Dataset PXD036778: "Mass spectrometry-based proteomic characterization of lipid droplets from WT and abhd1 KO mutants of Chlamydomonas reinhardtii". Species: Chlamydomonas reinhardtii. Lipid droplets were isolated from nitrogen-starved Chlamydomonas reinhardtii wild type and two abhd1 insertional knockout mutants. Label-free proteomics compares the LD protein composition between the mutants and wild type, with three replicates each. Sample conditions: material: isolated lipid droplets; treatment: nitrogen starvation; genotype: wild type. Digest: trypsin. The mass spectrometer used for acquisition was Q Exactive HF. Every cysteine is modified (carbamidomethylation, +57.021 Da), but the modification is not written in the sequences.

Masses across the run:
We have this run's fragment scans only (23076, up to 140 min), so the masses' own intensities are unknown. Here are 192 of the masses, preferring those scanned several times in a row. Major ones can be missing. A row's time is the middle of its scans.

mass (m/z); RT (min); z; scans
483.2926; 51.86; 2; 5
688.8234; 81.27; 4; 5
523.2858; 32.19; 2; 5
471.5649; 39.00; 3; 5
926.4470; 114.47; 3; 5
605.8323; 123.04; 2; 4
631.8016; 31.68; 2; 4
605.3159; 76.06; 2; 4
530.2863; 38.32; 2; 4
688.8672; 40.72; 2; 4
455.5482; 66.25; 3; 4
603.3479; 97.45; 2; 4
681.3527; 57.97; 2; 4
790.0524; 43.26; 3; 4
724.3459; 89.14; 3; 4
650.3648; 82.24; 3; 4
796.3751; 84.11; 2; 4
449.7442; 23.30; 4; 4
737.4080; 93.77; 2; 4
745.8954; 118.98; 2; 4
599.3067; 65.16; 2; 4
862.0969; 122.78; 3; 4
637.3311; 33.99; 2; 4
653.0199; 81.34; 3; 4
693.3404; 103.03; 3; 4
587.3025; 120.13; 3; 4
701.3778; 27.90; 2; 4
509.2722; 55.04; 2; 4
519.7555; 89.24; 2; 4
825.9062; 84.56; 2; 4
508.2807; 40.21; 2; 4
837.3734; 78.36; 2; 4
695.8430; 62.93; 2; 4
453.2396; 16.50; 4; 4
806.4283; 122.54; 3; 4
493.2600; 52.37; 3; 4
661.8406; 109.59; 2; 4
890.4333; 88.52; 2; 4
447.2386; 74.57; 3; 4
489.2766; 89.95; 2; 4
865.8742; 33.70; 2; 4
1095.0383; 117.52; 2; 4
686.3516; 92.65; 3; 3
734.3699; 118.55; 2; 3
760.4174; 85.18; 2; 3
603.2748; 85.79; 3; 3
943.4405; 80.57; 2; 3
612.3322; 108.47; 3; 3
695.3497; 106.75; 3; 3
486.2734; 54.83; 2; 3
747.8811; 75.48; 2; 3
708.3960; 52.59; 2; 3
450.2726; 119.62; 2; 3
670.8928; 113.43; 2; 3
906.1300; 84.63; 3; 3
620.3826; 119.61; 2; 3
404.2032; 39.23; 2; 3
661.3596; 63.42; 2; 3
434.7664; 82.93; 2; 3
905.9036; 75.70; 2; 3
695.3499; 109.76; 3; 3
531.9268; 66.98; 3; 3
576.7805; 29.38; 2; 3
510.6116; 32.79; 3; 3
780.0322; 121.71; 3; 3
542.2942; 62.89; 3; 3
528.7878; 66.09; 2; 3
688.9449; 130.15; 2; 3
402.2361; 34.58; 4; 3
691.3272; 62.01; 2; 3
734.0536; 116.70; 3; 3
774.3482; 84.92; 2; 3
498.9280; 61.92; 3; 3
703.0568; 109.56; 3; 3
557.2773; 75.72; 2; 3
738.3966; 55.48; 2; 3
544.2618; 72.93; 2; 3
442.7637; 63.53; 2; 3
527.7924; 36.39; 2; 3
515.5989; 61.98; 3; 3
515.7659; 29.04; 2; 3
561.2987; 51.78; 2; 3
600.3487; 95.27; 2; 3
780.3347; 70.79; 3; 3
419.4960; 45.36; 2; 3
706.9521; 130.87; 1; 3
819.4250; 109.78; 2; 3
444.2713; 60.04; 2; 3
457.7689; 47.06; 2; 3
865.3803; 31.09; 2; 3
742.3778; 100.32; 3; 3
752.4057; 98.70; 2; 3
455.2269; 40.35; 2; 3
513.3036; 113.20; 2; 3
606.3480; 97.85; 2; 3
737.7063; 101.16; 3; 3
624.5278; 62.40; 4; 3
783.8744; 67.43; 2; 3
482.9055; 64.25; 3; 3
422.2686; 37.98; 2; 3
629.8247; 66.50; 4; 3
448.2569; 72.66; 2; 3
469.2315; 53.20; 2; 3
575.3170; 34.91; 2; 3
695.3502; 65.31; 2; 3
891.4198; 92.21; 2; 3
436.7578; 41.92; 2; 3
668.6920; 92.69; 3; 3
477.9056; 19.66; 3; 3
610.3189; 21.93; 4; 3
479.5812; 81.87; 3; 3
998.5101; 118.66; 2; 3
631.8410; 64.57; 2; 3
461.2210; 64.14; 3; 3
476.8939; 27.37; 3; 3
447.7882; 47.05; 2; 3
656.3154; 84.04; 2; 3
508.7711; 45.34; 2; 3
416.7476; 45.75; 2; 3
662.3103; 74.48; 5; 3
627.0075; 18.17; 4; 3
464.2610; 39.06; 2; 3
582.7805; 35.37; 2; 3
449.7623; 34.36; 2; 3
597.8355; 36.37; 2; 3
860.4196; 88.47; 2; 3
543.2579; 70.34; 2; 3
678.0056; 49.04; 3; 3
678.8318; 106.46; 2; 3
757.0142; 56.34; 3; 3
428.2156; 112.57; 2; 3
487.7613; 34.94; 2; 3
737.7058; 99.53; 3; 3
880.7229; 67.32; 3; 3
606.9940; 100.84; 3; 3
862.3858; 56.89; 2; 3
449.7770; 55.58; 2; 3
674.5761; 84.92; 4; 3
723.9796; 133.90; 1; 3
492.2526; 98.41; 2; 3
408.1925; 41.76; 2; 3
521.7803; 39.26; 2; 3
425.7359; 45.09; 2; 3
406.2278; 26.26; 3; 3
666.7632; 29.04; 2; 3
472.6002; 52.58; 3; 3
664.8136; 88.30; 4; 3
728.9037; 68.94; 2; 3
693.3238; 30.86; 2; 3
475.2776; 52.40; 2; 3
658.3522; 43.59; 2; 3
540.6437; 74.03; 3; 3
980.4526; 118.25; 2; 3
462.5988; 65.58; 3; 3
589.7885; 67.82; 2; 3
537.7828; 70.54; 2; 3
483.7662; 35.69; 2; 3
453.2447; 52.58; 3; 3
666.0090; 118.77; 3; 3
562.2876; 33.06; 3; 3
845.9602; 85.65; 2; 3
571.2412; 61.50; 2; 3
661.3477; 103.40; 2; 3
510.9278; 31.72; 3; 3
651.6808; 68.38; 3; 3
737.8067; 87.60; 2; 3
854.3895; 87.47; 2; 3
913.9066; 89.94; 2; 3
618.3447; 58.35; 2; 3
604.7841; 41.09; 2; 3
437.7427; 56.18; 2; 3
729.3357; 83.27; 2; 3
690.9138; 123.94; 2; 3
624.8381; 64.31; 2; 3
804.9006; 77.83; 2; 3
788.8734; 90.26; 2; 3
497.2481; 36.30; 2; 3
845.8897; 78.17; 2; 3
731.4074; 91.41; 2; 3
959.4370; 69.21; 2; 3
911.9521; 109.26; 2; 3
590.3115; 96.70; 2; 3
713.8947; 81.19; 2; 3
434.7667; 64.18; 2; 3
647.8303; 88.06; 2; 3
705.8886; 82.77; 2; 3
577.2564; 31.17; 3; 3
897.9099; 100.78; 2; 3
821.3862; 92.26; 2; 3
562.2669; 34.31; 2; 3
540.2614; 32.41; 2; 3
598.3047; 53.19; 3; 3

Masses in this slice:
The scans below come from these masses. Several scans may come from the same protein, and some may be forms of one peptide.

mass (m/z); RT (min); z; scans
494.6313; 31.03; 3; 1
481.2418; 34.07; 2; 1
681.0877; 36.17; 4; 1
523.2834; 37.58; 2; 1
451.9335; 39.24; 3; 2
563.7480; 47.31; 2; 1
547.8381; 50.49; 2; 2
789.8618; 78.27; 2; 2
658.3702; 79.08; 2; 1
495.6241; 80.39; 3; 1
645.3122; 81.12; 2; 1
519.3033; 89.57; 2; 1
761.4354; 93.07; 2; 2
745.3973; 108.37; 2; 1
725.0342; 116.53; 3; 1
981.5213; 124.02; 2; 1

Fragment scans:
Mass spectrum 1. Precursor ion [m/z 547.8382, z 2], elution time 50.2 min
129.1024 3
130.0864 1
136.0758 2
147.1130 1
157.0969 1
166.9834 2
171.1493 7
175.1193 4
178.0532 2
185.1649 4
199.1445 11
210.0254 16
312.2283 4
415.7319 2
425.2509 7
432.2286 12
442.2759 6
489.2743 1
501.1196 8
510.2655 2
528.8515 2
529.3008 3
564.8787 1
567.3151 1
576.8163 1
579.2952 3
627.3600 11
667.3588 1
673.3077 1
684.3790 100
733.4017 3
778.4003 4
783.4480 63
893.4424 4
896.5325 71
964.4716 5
Possible identities: {"VVLVGGQPAVR": 0.99}
Protein: Dihydrolipoamide acetyltransferase component of pyruvate dehydrogenase complex (DLA3m, D5LB11)
What each peak is:
y1	175.1193
y4	442.2759
y6	627.3600
y7	684.3790
y8	783.4480
y9	896.5325
b2	199.1445
b3	312.2283
y4-NH3	425.2509
y7-NH3	667.3588
a2	171.1493
int(VG-CO)	129.1024
int(VG)	157.0969

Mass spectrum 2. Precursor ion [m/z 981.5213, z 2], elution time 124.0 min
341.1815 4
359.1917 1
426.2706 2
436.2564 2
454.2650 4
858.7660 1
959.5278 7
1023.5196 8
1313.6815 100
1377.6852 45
Possible identities: {"TGLSIIPQEPVM(ox)FTGTVR": 0.60}
Protein: ABC transporter, multidrug resistance associated protein (CHLRE_02g097800v5, A0A2K3E226), if the peptide is right
What each peak is:
y9	1023.5196
y12	1377.6852
b4	359.1917
y9-CH4SO	959.5278
y12-CH4SO	1313.6815
b4-H2O	341.1815
b5-H2O	454.2650

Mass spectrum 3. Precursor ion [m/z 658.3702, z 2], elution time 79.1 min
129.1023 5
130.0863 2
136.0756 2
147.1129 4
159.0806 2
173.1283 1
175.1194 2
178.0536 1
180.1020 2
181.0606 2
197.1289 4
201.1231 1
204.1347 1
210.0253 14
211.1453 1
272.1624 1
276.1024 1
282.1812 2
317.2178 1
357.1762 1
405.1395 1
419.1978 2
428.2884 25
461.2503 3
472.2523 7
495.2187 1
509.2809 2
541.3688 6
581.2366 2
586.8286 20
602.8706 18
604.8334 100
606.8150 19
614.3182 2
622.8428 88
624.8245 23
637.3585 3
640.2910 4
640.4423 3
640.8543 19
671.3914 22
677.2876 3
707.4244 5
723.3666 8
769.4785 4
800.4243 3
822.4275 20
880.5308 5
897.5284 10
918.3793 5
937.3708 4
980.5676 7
Possible identities: {"SAIM(ox)QEVLPAIK": 0.90}
Protein: ABC transporter, multidrug resistance associated protein (CHLRE_02g097800v5, A0A2K3E226)
What each peak is:
y1	147.1129
y4	428.2884
y5	541.3688
y6	640.4423
y7	769.4785
y8	897.5284
b3	272.1624
b4	419.1978
y1-H2O	129.1023
y1-NH3	130.0863
y8-NH3	880.5308

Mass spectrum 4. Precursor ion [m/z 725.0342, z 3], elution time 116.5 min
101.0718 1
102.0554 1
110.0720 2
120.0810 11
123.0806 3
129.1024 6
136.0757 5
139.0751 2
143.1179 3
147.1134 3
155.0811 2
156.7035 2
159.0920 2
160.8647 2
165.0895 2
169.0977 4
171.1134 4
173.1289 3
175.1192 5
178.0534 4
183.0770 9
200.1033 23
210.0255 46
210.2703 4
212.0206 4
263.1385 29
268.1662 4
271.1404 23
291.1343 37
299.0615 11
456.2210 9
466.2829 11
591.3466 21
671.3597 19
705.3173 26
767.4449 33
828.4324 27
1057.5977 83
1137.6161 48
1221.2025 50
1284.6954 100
Possible identities: {"AQAVFDQEFQEITLSKYR": 0.90}
Protein: Peroxiredoxin (thioredoxin peroxidase, Q9FE86)
What each peak is:
y1	175.1192
y3	466.2829
y6	767.4449
y10	1284.6954
b2	200.1033
b3	271.1404
b2-NH3	183.0770
immonium Q	101.0718
immonium E	102.0554
immonium F	120.0810
immonium Y	136.0757

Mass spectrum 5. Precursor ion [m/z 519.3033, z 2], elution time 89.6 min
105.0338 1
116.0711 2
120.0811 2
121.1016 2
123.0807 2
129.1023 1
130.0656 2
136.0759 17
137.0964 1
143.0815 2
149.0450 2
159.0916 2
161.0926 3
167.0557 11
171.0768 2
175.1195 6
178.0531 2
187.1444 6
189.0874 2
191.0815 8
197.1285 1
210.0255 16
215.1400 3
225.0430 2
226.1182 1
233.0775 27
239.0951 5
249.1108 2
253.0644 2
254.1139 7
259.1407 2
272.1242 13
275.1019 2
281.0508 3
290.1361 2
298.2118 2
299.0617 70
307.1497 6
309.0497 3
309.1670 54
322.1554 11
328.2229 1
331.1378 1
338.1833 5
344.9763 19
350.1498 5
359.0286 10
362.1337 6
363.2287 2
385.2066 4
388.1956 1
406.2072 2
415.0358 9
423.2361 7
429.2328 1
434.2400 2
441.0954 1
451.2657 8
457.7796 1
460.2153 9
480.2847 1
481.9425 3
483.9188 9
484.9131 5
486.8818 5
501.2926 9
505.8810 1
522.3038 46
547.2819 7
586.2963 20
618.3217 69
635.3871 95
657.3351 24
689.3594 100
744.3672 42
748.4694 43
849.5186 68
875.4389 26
Possible identities: {"STTLLALYR": 0.99}
Protein: ABC transporter, multidrug resistance associated protein (CHLRE_02g097800v5, A0A2K3E226)
What each peak is:
y1	175.1195
y2	338.1833
y3	451.2657
y4	522.3038
y5	635.3871
y6	748.4694
y7	849.5186
b2	189.0874
b3	290.1361
y3-NH3	434.2400
b2-H2O	171.0768
b3-H2O	272.1242
b4-H2O	385.2066
a2	161.0926
int(LLA)	298.2118
int(TLL)	328.2229
immonium Y	136.0759

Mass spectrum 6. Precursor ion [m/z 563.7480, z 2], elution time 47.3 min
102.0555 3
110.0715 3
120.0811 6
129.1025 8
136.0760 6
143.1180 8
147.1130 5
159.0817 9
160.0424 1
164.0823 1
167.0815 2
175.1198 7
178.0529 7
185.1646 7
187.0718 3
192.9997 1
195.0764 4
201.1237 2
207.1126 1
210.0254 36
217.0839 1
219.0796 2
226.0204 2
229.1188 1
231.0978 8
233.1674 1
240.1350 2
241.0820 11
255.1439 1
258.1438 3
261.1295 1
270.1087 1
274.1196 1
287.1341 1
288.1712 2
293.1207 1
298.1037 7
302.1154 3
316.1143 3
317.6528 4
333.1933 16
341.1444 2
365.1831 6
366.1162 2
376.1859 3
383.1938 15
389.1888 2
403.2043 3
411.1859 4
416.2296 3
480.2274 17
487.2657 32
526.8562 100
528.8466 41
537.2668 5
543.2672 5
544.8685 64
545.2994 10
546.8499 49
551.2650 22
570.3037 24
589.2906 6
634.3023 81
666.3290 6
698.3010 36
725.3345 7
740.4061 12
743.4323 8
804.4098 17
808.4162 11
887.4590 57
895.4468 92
Possible identities: {"EEGIM(ox)AM(ox)WK": 0.90}
Protein: Uncharacterized protein (CHLRE_06g260200v5, A8HXK7)
What each peak is:
y1	147.1130
y2	333.1933
y3	480.2274
y4	551.2650
y5	698.3010
b3	316.1143
y1-H2O	129.1025
y3-CH4SO	416.2296
y4-CH4SO	487.2657
y5-CH4SO	634.3023
y5-NH3^2+	341.1444
y7-CH4SO	804.4098
b2-H2O	241.0820
b3-H2O	298.1037
b4-H2O	411.1859
a1	102.0555
a2	231.0978

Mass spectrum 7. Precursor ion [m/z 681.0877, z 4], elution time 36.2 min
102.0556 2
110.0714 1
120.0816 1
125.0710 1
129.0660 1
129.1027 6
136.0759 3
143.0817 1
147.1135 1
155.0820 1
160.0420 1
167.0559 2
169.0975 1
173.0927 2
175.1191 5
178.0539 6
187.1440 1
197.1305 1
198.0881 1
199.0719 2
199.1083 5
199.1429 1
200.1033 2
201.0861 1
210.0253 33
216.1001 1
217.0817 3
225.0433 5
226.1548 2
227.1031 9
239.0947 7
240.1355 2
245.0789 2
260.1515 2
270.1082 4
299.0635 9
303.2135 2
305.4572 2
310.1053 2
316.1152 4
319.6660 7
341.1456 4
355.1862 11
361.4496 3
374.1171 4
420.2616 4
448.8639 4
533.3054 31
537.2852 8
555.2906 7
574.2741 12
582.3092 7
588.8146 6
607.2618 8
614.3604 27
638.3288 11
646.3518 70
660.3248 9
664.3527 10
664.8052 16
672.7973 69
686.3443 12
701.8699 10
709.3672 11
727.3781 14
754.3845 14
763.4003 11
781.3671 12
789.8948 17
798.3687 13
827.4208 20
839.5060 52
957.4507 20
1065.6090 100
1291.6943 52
Possible identities: {"QQAQVTAAEDTASEPEPEPKPVDRK": 0.90}
Protein: Phosphatidate cytidylyltransferase (CHLRE_03g186200v5, A0A2K3DY25)
What each peak is:
y1	147.1135
y2	303.2135
y5	614.3604
y7	839.5060
y7^2+	420.2616
y9	1065.6090
y9^2+	533.3054
y11	1291.6943
y11^2+	646.3518
y13^2+	754.3845
y14^2+	789.8948
b5	555.2906
b7	727.3781
y1-H2O	129.1027
y10-H2O^2+	588.8146
y12-H2O^2+	701.8699
b5-H2O	537.2852
b6-H2O	638.3288
b7-H2O	709.3672
int(AA)	143.0817
int(TA-H2O)	155.0820
int(TA)	173.0927
int(DT-H2O)	199.0719
int(EP-CO)	199.1083
int(QA)	200.1033
int(AE)	201.0861
int(DT)	217.0817
int(PK)	226.1548
int(EP)	227.1031
int(ED)	245.0789
int(AED)	316.1152
immonium E	102.0556

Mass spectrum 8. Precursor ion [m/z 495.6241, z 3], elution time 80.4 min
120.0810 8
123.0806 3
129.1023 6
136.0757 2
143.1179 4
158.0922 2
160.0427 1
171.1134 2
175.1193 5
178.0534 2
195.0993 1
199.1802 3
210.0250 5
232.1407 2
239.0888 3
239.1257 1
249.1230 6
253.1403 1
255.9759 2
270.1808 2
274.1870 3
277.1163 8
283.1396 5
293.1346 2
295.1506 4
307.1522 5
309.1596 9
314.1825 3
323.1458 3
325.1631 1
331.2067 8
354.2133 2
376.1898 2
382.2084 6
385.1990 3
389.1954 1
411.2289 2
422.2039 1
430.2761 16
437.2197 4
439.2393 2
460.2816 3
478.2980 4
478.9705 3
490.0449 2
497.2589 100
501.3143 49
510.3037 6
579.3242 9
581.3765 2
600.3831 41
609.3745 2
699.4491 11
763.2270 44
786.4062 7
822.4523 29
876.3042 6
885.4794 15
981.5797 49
Possible identities: {"FEVKPGQVVAVVGR": 0.99}
Protein: ABC transporter, multidrug resistance associated protein (CHLRE_02g097800v5, A0A2K3E226)
What each peak is:
y1	175.1193
y2	232.1407
y3	331.2067
y4	430.2761
y5	501.3143
y6	600.3831
y7	699.4491
y10	981.5797
b2	277.1163
b3	376.1898
b7	786.4062
b8	885.4794
y1-NH3	158.0922
y3-NH3	314.1825
b7-NH3^2+	385.1990
a2	249.1230
int(VA-CO)	143.1179
int(VA)	171.1134
int(VVA)	270.1808
int(PGQ)	283.1396
int(PGQV)	382.2084
immonium F	120.0810

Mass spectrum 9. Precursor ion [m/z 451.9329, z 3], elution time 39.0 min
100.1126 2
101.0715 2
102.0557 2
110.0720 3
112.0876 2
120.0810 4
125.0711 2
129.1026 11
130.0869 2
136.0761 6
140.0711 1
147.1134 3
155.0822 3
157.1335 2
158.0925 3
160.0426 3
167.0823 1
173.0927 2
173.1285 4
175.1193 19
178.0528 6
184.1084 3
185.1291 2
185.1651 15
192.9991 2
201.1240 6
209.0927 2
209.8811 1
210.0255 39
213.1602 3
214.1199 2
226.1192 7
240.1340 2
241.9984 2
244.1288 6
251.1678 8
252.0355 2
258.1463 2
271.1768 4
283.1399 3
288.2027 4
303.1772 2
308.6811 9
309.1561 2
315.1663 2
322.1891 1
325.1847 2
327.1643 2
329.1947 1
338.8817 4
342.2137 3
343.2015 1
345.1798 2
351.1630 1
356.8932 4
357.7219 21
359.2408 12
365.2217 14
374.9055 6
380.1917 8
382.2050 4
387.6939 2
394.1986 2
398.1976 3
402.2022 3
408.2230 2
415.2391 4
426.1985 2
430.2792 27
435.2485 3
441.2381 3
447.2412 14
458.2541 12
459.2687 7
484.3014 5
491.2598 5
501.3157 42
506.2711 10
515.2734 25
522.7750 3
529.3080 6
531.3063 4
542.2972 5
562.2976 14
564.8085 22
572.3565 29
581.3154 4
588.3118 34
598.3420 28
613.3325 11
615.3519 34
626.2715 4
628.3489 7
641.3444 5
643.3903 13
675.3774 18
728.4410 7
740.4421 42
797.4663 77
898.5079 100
Possible identities: {"LVDKTGPAAAAALR": 0.99}
Protein: ABC transporter, multidrug resistance associated protein (CHLRE_02g097800v5, A0A2K3E226)
What each peak is:
y1	175.1193
y2	288.2027
y3	359.2408
y4	430.2792
y5	501.3157
y6	572.3565
y7	643.3903
y8	740.4421
y9	797.4663
y10	898.5079
b2	213.1602
y1-NH3	158.0925
y2-NH3	271.1768
y3-NH3	342.2137
a2	185.1651
int(GP)	155.0822
int(AL-CO)	157.1335
int(AL)	185.1291
int(AAA)	214.1199
int(GPA)	226.1192
int(PAA)	240.1340
int(DK)	244.1288
int(TGPA)	327.1643
int(DKT)	345.1798
int(DKTG)	402.2022
immonium R-NH3	112.0876

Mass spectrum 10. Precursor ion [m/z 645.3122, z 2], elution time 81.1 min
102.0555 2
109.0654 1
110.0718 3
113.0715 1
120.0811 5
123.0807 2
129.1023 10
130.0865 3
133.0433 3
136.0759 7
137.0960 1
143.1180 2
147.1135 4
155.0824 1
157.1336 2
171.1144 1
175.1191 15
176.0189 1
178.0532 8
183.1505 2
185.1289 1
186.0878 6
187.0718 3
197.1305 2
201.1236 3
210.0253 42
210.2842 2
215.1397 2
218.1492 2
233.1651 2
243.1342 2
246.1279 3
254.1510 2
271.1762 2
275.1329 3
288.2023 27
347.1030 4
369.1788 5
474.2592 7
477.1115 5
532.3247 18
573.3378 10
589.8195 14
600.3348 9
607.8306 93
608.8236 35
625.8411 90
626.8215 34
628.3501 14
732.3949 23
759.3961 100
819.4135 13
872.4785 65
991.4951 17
Possible identities: {"ADACLDAVADLR": 0.99}
Protein: Dihydrolipoamide acetyltransferase component of pyruvate dehydrogenase complex (DLA3m, D5LB11)
What each peak is:
y1	175.1191
y2	288.2023
y4	474.2592
y5	573.3378
y7	759.3961
y8	872.4785
b2	187.0718
y2-NH3	271.1762
int(DAC)	347.1030
immonium C(cam)	133.0433

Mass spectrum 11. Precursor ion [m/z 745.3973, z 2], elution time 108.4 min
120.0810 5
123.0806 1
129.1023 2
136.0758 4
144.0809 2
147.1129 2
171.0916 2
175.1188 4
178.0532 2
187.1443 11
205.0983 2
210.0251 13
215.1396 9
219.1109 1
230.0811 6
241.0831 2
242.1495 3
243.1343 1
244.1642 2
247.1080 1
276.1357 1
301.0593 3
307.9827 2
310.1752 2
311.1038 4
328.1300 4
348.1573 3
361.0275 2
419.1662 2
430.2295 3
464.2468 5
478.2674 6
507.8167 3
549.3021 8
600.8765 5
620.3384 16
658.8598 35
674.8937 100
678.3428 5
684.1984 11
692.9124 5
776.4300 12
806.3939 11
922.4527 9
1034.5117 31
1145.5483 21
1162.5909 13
Possible identities: {"TIIQEEGVAALW(diox)K": 0.90}
Protein: Uncharacterized protein (CHLRE_06g260200v5, A8HXK7)
What each peak is:
y1	147.1129
y3	478.2674
y4	549.3021
y5	620.3384
y7	776.4300
y9	1034.5117
y10	1162.5909
b2	215.1396
y1-H2O	129.1023
y2-NH3	348.1573
y10-NH3	1145.5483
a2	187.1443
int(VAA)	242.1495

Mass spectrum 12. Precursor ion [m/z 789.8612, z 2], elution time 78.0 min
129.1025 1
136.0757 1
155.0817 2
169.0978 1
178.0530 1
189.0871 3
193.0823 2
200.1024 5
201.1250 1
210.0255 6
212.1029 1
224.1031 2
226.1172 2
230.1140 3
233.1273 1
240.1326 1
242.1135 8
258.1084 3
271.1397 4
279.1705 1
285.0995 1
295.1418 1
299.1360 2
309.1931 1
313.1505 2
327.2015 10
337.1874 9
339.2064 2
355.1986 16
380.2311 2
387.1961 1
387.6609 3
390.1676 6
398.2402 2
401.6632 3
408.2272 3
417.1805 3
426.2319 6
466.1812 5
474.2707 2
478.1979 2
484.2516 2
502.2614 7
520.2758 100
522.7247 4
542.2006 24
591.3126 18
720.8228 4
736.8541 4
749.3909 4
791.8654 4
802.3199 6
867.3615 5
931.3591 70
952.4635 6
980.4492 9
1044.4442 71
Possible identities: {"HM(ox)EQPYELLGATSS": 0.90}
Protein: Dihydrolipoamide acetyltransferase component of pyruvate dehydrogenase complex (DLA3m, D5LB11)
What each peak is:
y2	193.0823
b2	285.0995
b4	542.2006
b6	802.3199
b7	931.3591
b7^2+	466.1812
b8	1044.4442
b8^2+	522.7247
b7-CH4SO	867.3615
b8-CH4SO	980.4492
int(GAT-H2O)	212.1029
int(GAT)	230.1140
int(PYE)	390.1676
immonium Y	136.0757

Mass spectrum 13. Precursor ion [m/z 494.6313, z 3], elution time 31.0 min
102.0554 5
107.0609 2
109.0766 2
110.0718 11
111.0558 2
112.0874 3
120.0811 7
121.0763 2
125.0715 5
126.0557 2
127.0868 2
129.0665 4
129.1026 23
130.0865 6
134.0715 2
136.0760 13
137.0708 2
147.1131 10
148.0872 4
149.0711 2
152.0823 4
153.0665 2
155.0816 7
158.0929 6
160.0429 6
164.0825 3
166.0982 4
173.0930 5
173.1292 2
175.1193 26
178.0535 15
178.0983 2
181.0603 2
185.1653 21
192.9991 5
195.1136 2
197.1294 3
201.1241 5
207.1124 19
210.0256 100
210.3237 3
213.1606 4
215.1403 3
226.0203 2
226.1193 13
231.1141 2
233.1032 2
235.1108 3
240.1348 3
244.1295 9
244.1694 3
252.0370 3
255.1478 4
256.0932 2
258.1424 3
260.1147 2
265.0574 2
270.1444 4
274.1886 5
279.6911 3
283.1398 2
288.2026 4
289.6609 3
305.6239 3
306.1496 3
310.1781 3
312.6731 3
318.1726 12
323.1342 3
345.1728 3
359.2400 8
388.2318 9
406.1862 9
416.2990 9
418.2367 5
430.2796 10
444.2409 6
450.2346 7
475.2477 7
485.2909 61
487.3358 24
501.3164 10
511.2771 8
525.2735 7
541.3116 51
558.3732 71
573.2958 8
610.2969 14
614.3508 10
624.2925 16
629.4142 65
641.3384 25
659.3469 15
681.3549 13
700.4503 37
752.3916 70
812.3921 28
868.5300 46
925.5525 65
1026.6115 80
Compared with scan 9, this peptide measures about 128.10 Da heavier. The peaks in common include that scan's b2. Shifted by that mass: that scan's y2 to 416.2990 (y3 here), y3 to 487.3358 (y4 here), y4 to 558.3732 (y5 here), y5 to 629.4142 (y6 here), y6 to 700.4503 (y7 here).
Possible identities: {"LVDKTGPAAAAALRK": 0.99}
Protein: ABC transporter, multidrug resistance associated protein (CHLRE_02g097800v5, A0A2K3E226)
What each peak is:
y1	147.1131
y3	416.2990
y4	487.3358
y4^2+	244.1694
y5	558.3732
y5^2+	279.6911
y6	629.4142
y7	700.4503
y9	868.5300
y10	925.5525
y11	1026.6115
b2	213.1606
b6	614.3508
y1-H2O	129.1026
y1-NH3	130.0865
b3-H2O	310.1781
b9-H2O^2+	418.2367
a2	185.1653
int(GPA)	226.1193
int(PAA)	240.1348
immonium R-NH3	112.0874

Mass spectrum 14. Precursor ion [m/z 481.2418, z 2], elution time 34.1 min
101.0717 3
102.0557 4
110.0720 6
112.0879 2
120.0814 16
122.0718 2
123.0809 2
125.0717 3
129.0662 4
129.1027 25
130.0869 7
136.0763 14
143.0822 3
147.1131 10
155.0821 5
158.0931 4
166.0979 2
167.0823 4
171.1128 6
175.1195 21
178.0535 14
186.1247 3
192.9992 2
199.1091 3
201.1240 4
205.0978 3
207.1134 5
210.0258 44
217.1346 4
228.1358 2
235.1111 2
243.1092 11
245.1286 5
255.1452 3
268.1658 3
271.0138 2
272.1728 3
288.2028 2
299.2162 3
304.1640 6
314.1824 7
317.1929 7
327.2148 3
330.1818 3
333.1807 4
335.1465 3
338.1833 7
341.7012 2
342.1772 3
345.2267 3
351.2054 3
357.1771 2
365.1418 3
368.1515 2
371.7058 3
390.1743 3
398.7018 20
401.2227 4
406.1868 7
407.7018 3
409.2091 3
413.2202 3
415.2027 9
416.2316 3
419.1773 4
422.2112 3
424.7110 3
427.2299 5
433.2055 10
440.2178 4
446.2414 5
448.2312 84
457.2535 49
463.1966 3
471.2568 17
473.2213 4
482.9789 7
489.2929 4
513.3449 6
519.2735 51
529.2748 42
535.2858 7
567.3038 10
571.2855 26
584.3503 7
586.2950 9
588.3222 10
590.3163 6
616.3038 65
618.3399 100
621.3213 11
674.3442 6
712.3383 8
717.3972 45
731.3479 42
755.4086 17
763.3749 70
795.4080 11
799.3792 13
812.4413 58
Possible identities: {"TPFSPDAAR": 0.95}
Protein: Uncharacterized protein (CHLRE_03g213425v5, A8JBX5)
What each peak is:
y1	175.1195
y3	317.1929
y5	529.2748
y6	616.3038
y7	763.3749
b2	199.1091
b4	433.2055
y1-NH3	158.0931
y8-NH3^2+	422.2112
b4-H2O	415.2027
a2	171.1128
immonium R-NH3	112.0879
immonium F	120.0814
Probably mixed in: GANVVLACR, 2+, precursor 480.26. Ions: b2 129.0662, b3 243.1092, b4 342.1772, y3 406.1868, y4 519.2735, y5 618.3399

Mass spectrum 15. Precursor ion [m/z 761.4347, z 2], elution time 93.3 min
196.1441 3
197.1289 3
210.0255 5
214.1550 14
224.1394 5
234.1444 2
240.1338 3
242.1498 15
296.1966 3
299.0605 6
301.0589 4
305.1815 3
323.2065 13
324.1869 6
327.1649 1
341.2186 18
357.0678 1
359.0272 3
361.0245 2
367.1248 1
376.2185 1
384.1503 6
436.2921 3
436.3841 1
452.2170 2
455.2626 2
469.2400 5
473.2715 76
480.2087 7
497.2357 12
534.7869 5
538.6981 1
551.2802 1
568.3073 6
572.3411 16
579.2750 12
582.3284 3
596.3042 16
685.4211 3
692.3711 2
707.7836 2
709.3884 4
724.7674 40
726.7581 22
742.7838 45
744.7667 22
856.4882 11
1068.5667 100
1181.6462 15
Possible identities: {"QIVLPDGNIVPAASK": 0.99}
Protein: ABC transporter, multidrug resistance associated protein (CHLRE_02g097800v5, A0A2K3E226)
What each peak is:
y2	234.1444
y3	305.1815
y4	376.2185
y5	473.2715
y6	572.3411
y7	685.4211
y9	856.4882
y11	1068.5667
y11^2+	534.7869
y12	1181.6462
b2	242.1498
b3	341.2186
y5-H2O	455.2626
y12-H2O^2+	582.3284
b2-H2O	224.1394
b3-H2O	323.2065
b4-H2O	436.2921
a2	214.1550
int(VP)	197.1289
int(PAA)	240.1338
int(PAAS)	327.1649
int(PDGN)	384.1503
int(PDGNI)	497.2357
int(PDGNIV)	596.3042

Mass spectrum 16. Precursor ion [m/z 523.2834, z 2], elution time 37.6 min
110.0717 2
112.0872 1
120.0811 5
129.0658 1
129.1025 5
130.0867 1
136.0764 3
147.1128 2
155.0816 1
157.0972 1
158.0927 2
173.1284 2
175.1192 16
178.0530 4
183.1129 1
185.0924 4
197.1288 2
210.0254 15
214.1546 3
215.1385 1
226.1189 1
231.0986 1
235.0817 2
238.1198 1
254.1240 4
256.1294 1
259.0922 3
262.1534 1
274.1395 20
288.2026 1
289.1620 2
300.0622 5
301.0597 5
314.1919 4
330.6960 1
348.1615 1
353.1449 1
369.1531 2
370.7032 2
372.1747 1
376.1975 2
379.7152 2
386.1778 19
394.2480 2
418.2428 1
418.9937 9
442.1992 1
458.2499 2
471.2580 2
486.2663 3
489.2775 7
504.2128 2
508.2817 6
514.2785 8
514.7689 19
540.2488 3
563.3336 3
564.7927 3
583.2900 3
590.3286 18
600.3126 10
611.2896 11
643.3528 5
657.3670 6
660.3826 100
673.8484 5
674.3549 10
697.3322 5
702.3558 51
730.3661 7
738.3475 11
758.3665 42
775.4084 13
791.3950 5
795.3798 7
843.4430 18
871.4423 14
Possible identities: {"NRDPGAFLR": 0.90}
Protein: Uncharacterized protein (CHLRE_02g143567v5, A0A2K3E4L7)
What each peak is:
y1	175.1192
y2	288.2026
y5	563.3336
y6	660.3826
y6^2+	330.6960
y7	775.4084
b3	386.1778
b5	540.2488
b6	611.2896
b8	871.4423
y1-NH3	158.0927
y3-NH3	418.2428
y4-NH3	489.2775
y6-NH3	643.3528
b2-NH3	254.1240
b3-NH3	369.1531
a8	843.4430
precursor-H2O^2+	514.2785
precursor-NH3^2+	514.7689
int(GA)	129.0658
int(PG)	155.0816
int(PGA)	226.1189
immonium R-NH3	112.0872
immonium F	120.0811

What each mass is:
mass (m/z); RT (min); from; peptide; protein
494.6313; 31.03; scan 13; LVDKTGPAAAAALRK; ABC transporter, multidrug resistance associated protein (A0A2K3E226)
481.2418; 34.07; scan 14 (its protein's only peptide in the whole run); TPFSPDAAR; Uncharacterized protein (A8JBX5) (rests on one peptide)
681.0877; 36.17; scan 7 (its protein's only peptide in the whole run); QQAQVTAAEDTASEPEPEPKPVDRK; Phosphatidate cytidylyltransferase (A0A2K3DY25) (rests on one peptide)
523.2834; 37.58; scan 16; NRDPGAFLR; Uncharacterized protein (A0A2K3E4L7)
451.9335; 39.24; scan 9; LVDKTGPAAAAALR; ABC transporter, multidrug resistance associated protein (A0A2K3E226)
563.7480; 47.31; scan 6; EEGIM(ox)AM(ox)WK; Uncharacterized protein (A8HXK7)
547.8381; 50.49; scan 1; VVLVGGQPAVR; DLA3m
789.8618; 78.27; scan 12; HM(ox)EQPYELLGATSS; DLA3m
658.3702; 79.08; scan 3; SAIM(ox)QEVLPAIK; ABC transporter, multidrug resistance associated protein (A0A2K3E226)
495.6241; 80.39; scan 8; FEVKPGQVVAVVGR; ABC transporter, multidrug resistance associated protein (A0A2K3E226)
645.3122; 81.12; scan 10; ADACLDAVADLR; DLA3m
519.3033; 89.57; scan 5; STTLLALYR; ABC transporter, multidrug resistance associated protein (A0A2K3E226)
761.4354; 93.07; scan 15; QIVLPDGNIVPAASK; ABC transporter, multidrug resistance associated protein (A0A2K3E226)
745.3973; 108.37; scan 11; TIIQEEGVAALW(diox)K; Uncharacterized protein (A8HXK7)
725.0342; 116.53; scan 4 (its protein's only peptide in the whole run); AQAVFDQEFQEITLSKYR; thioredoxin peroxidase (rests on one peptide)
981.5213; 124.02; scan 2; TGLSIIPQEPVM(ox)FTGTVR (uncertain); ABC transporter, multidrug resistance associated protein (A0A2K3E226), if the peptide is right

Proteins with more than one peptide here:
- Scans 1, 10 and 12: 3 peptides of Dihydrolipoamide acetyltransferase component of pyruvate dehydrogenase complex (DLA3m, D5LB11). These scans cover residues 445-456, 591-601 and 630-643 of its 643 residues.
- Scans 3, 5, 8, 9, 13 and 15: 6 peptides of ABC transporter, multidrug resistance associated protein (CHLRE_02g097800v5, A0A2K3E226). These scans cover residues 280-291, 439-452, 1029-1043, 1103-1111 and 1295-1309 of its 1325 residues. Scan 2 may belong here too.
- Scans 6 and 11: 2 peptides of Uncharacterized protein (CHLRE_06g260200v5, A8HXK7). These scans cover residues 58-70 and 262-270 of its 311 residues.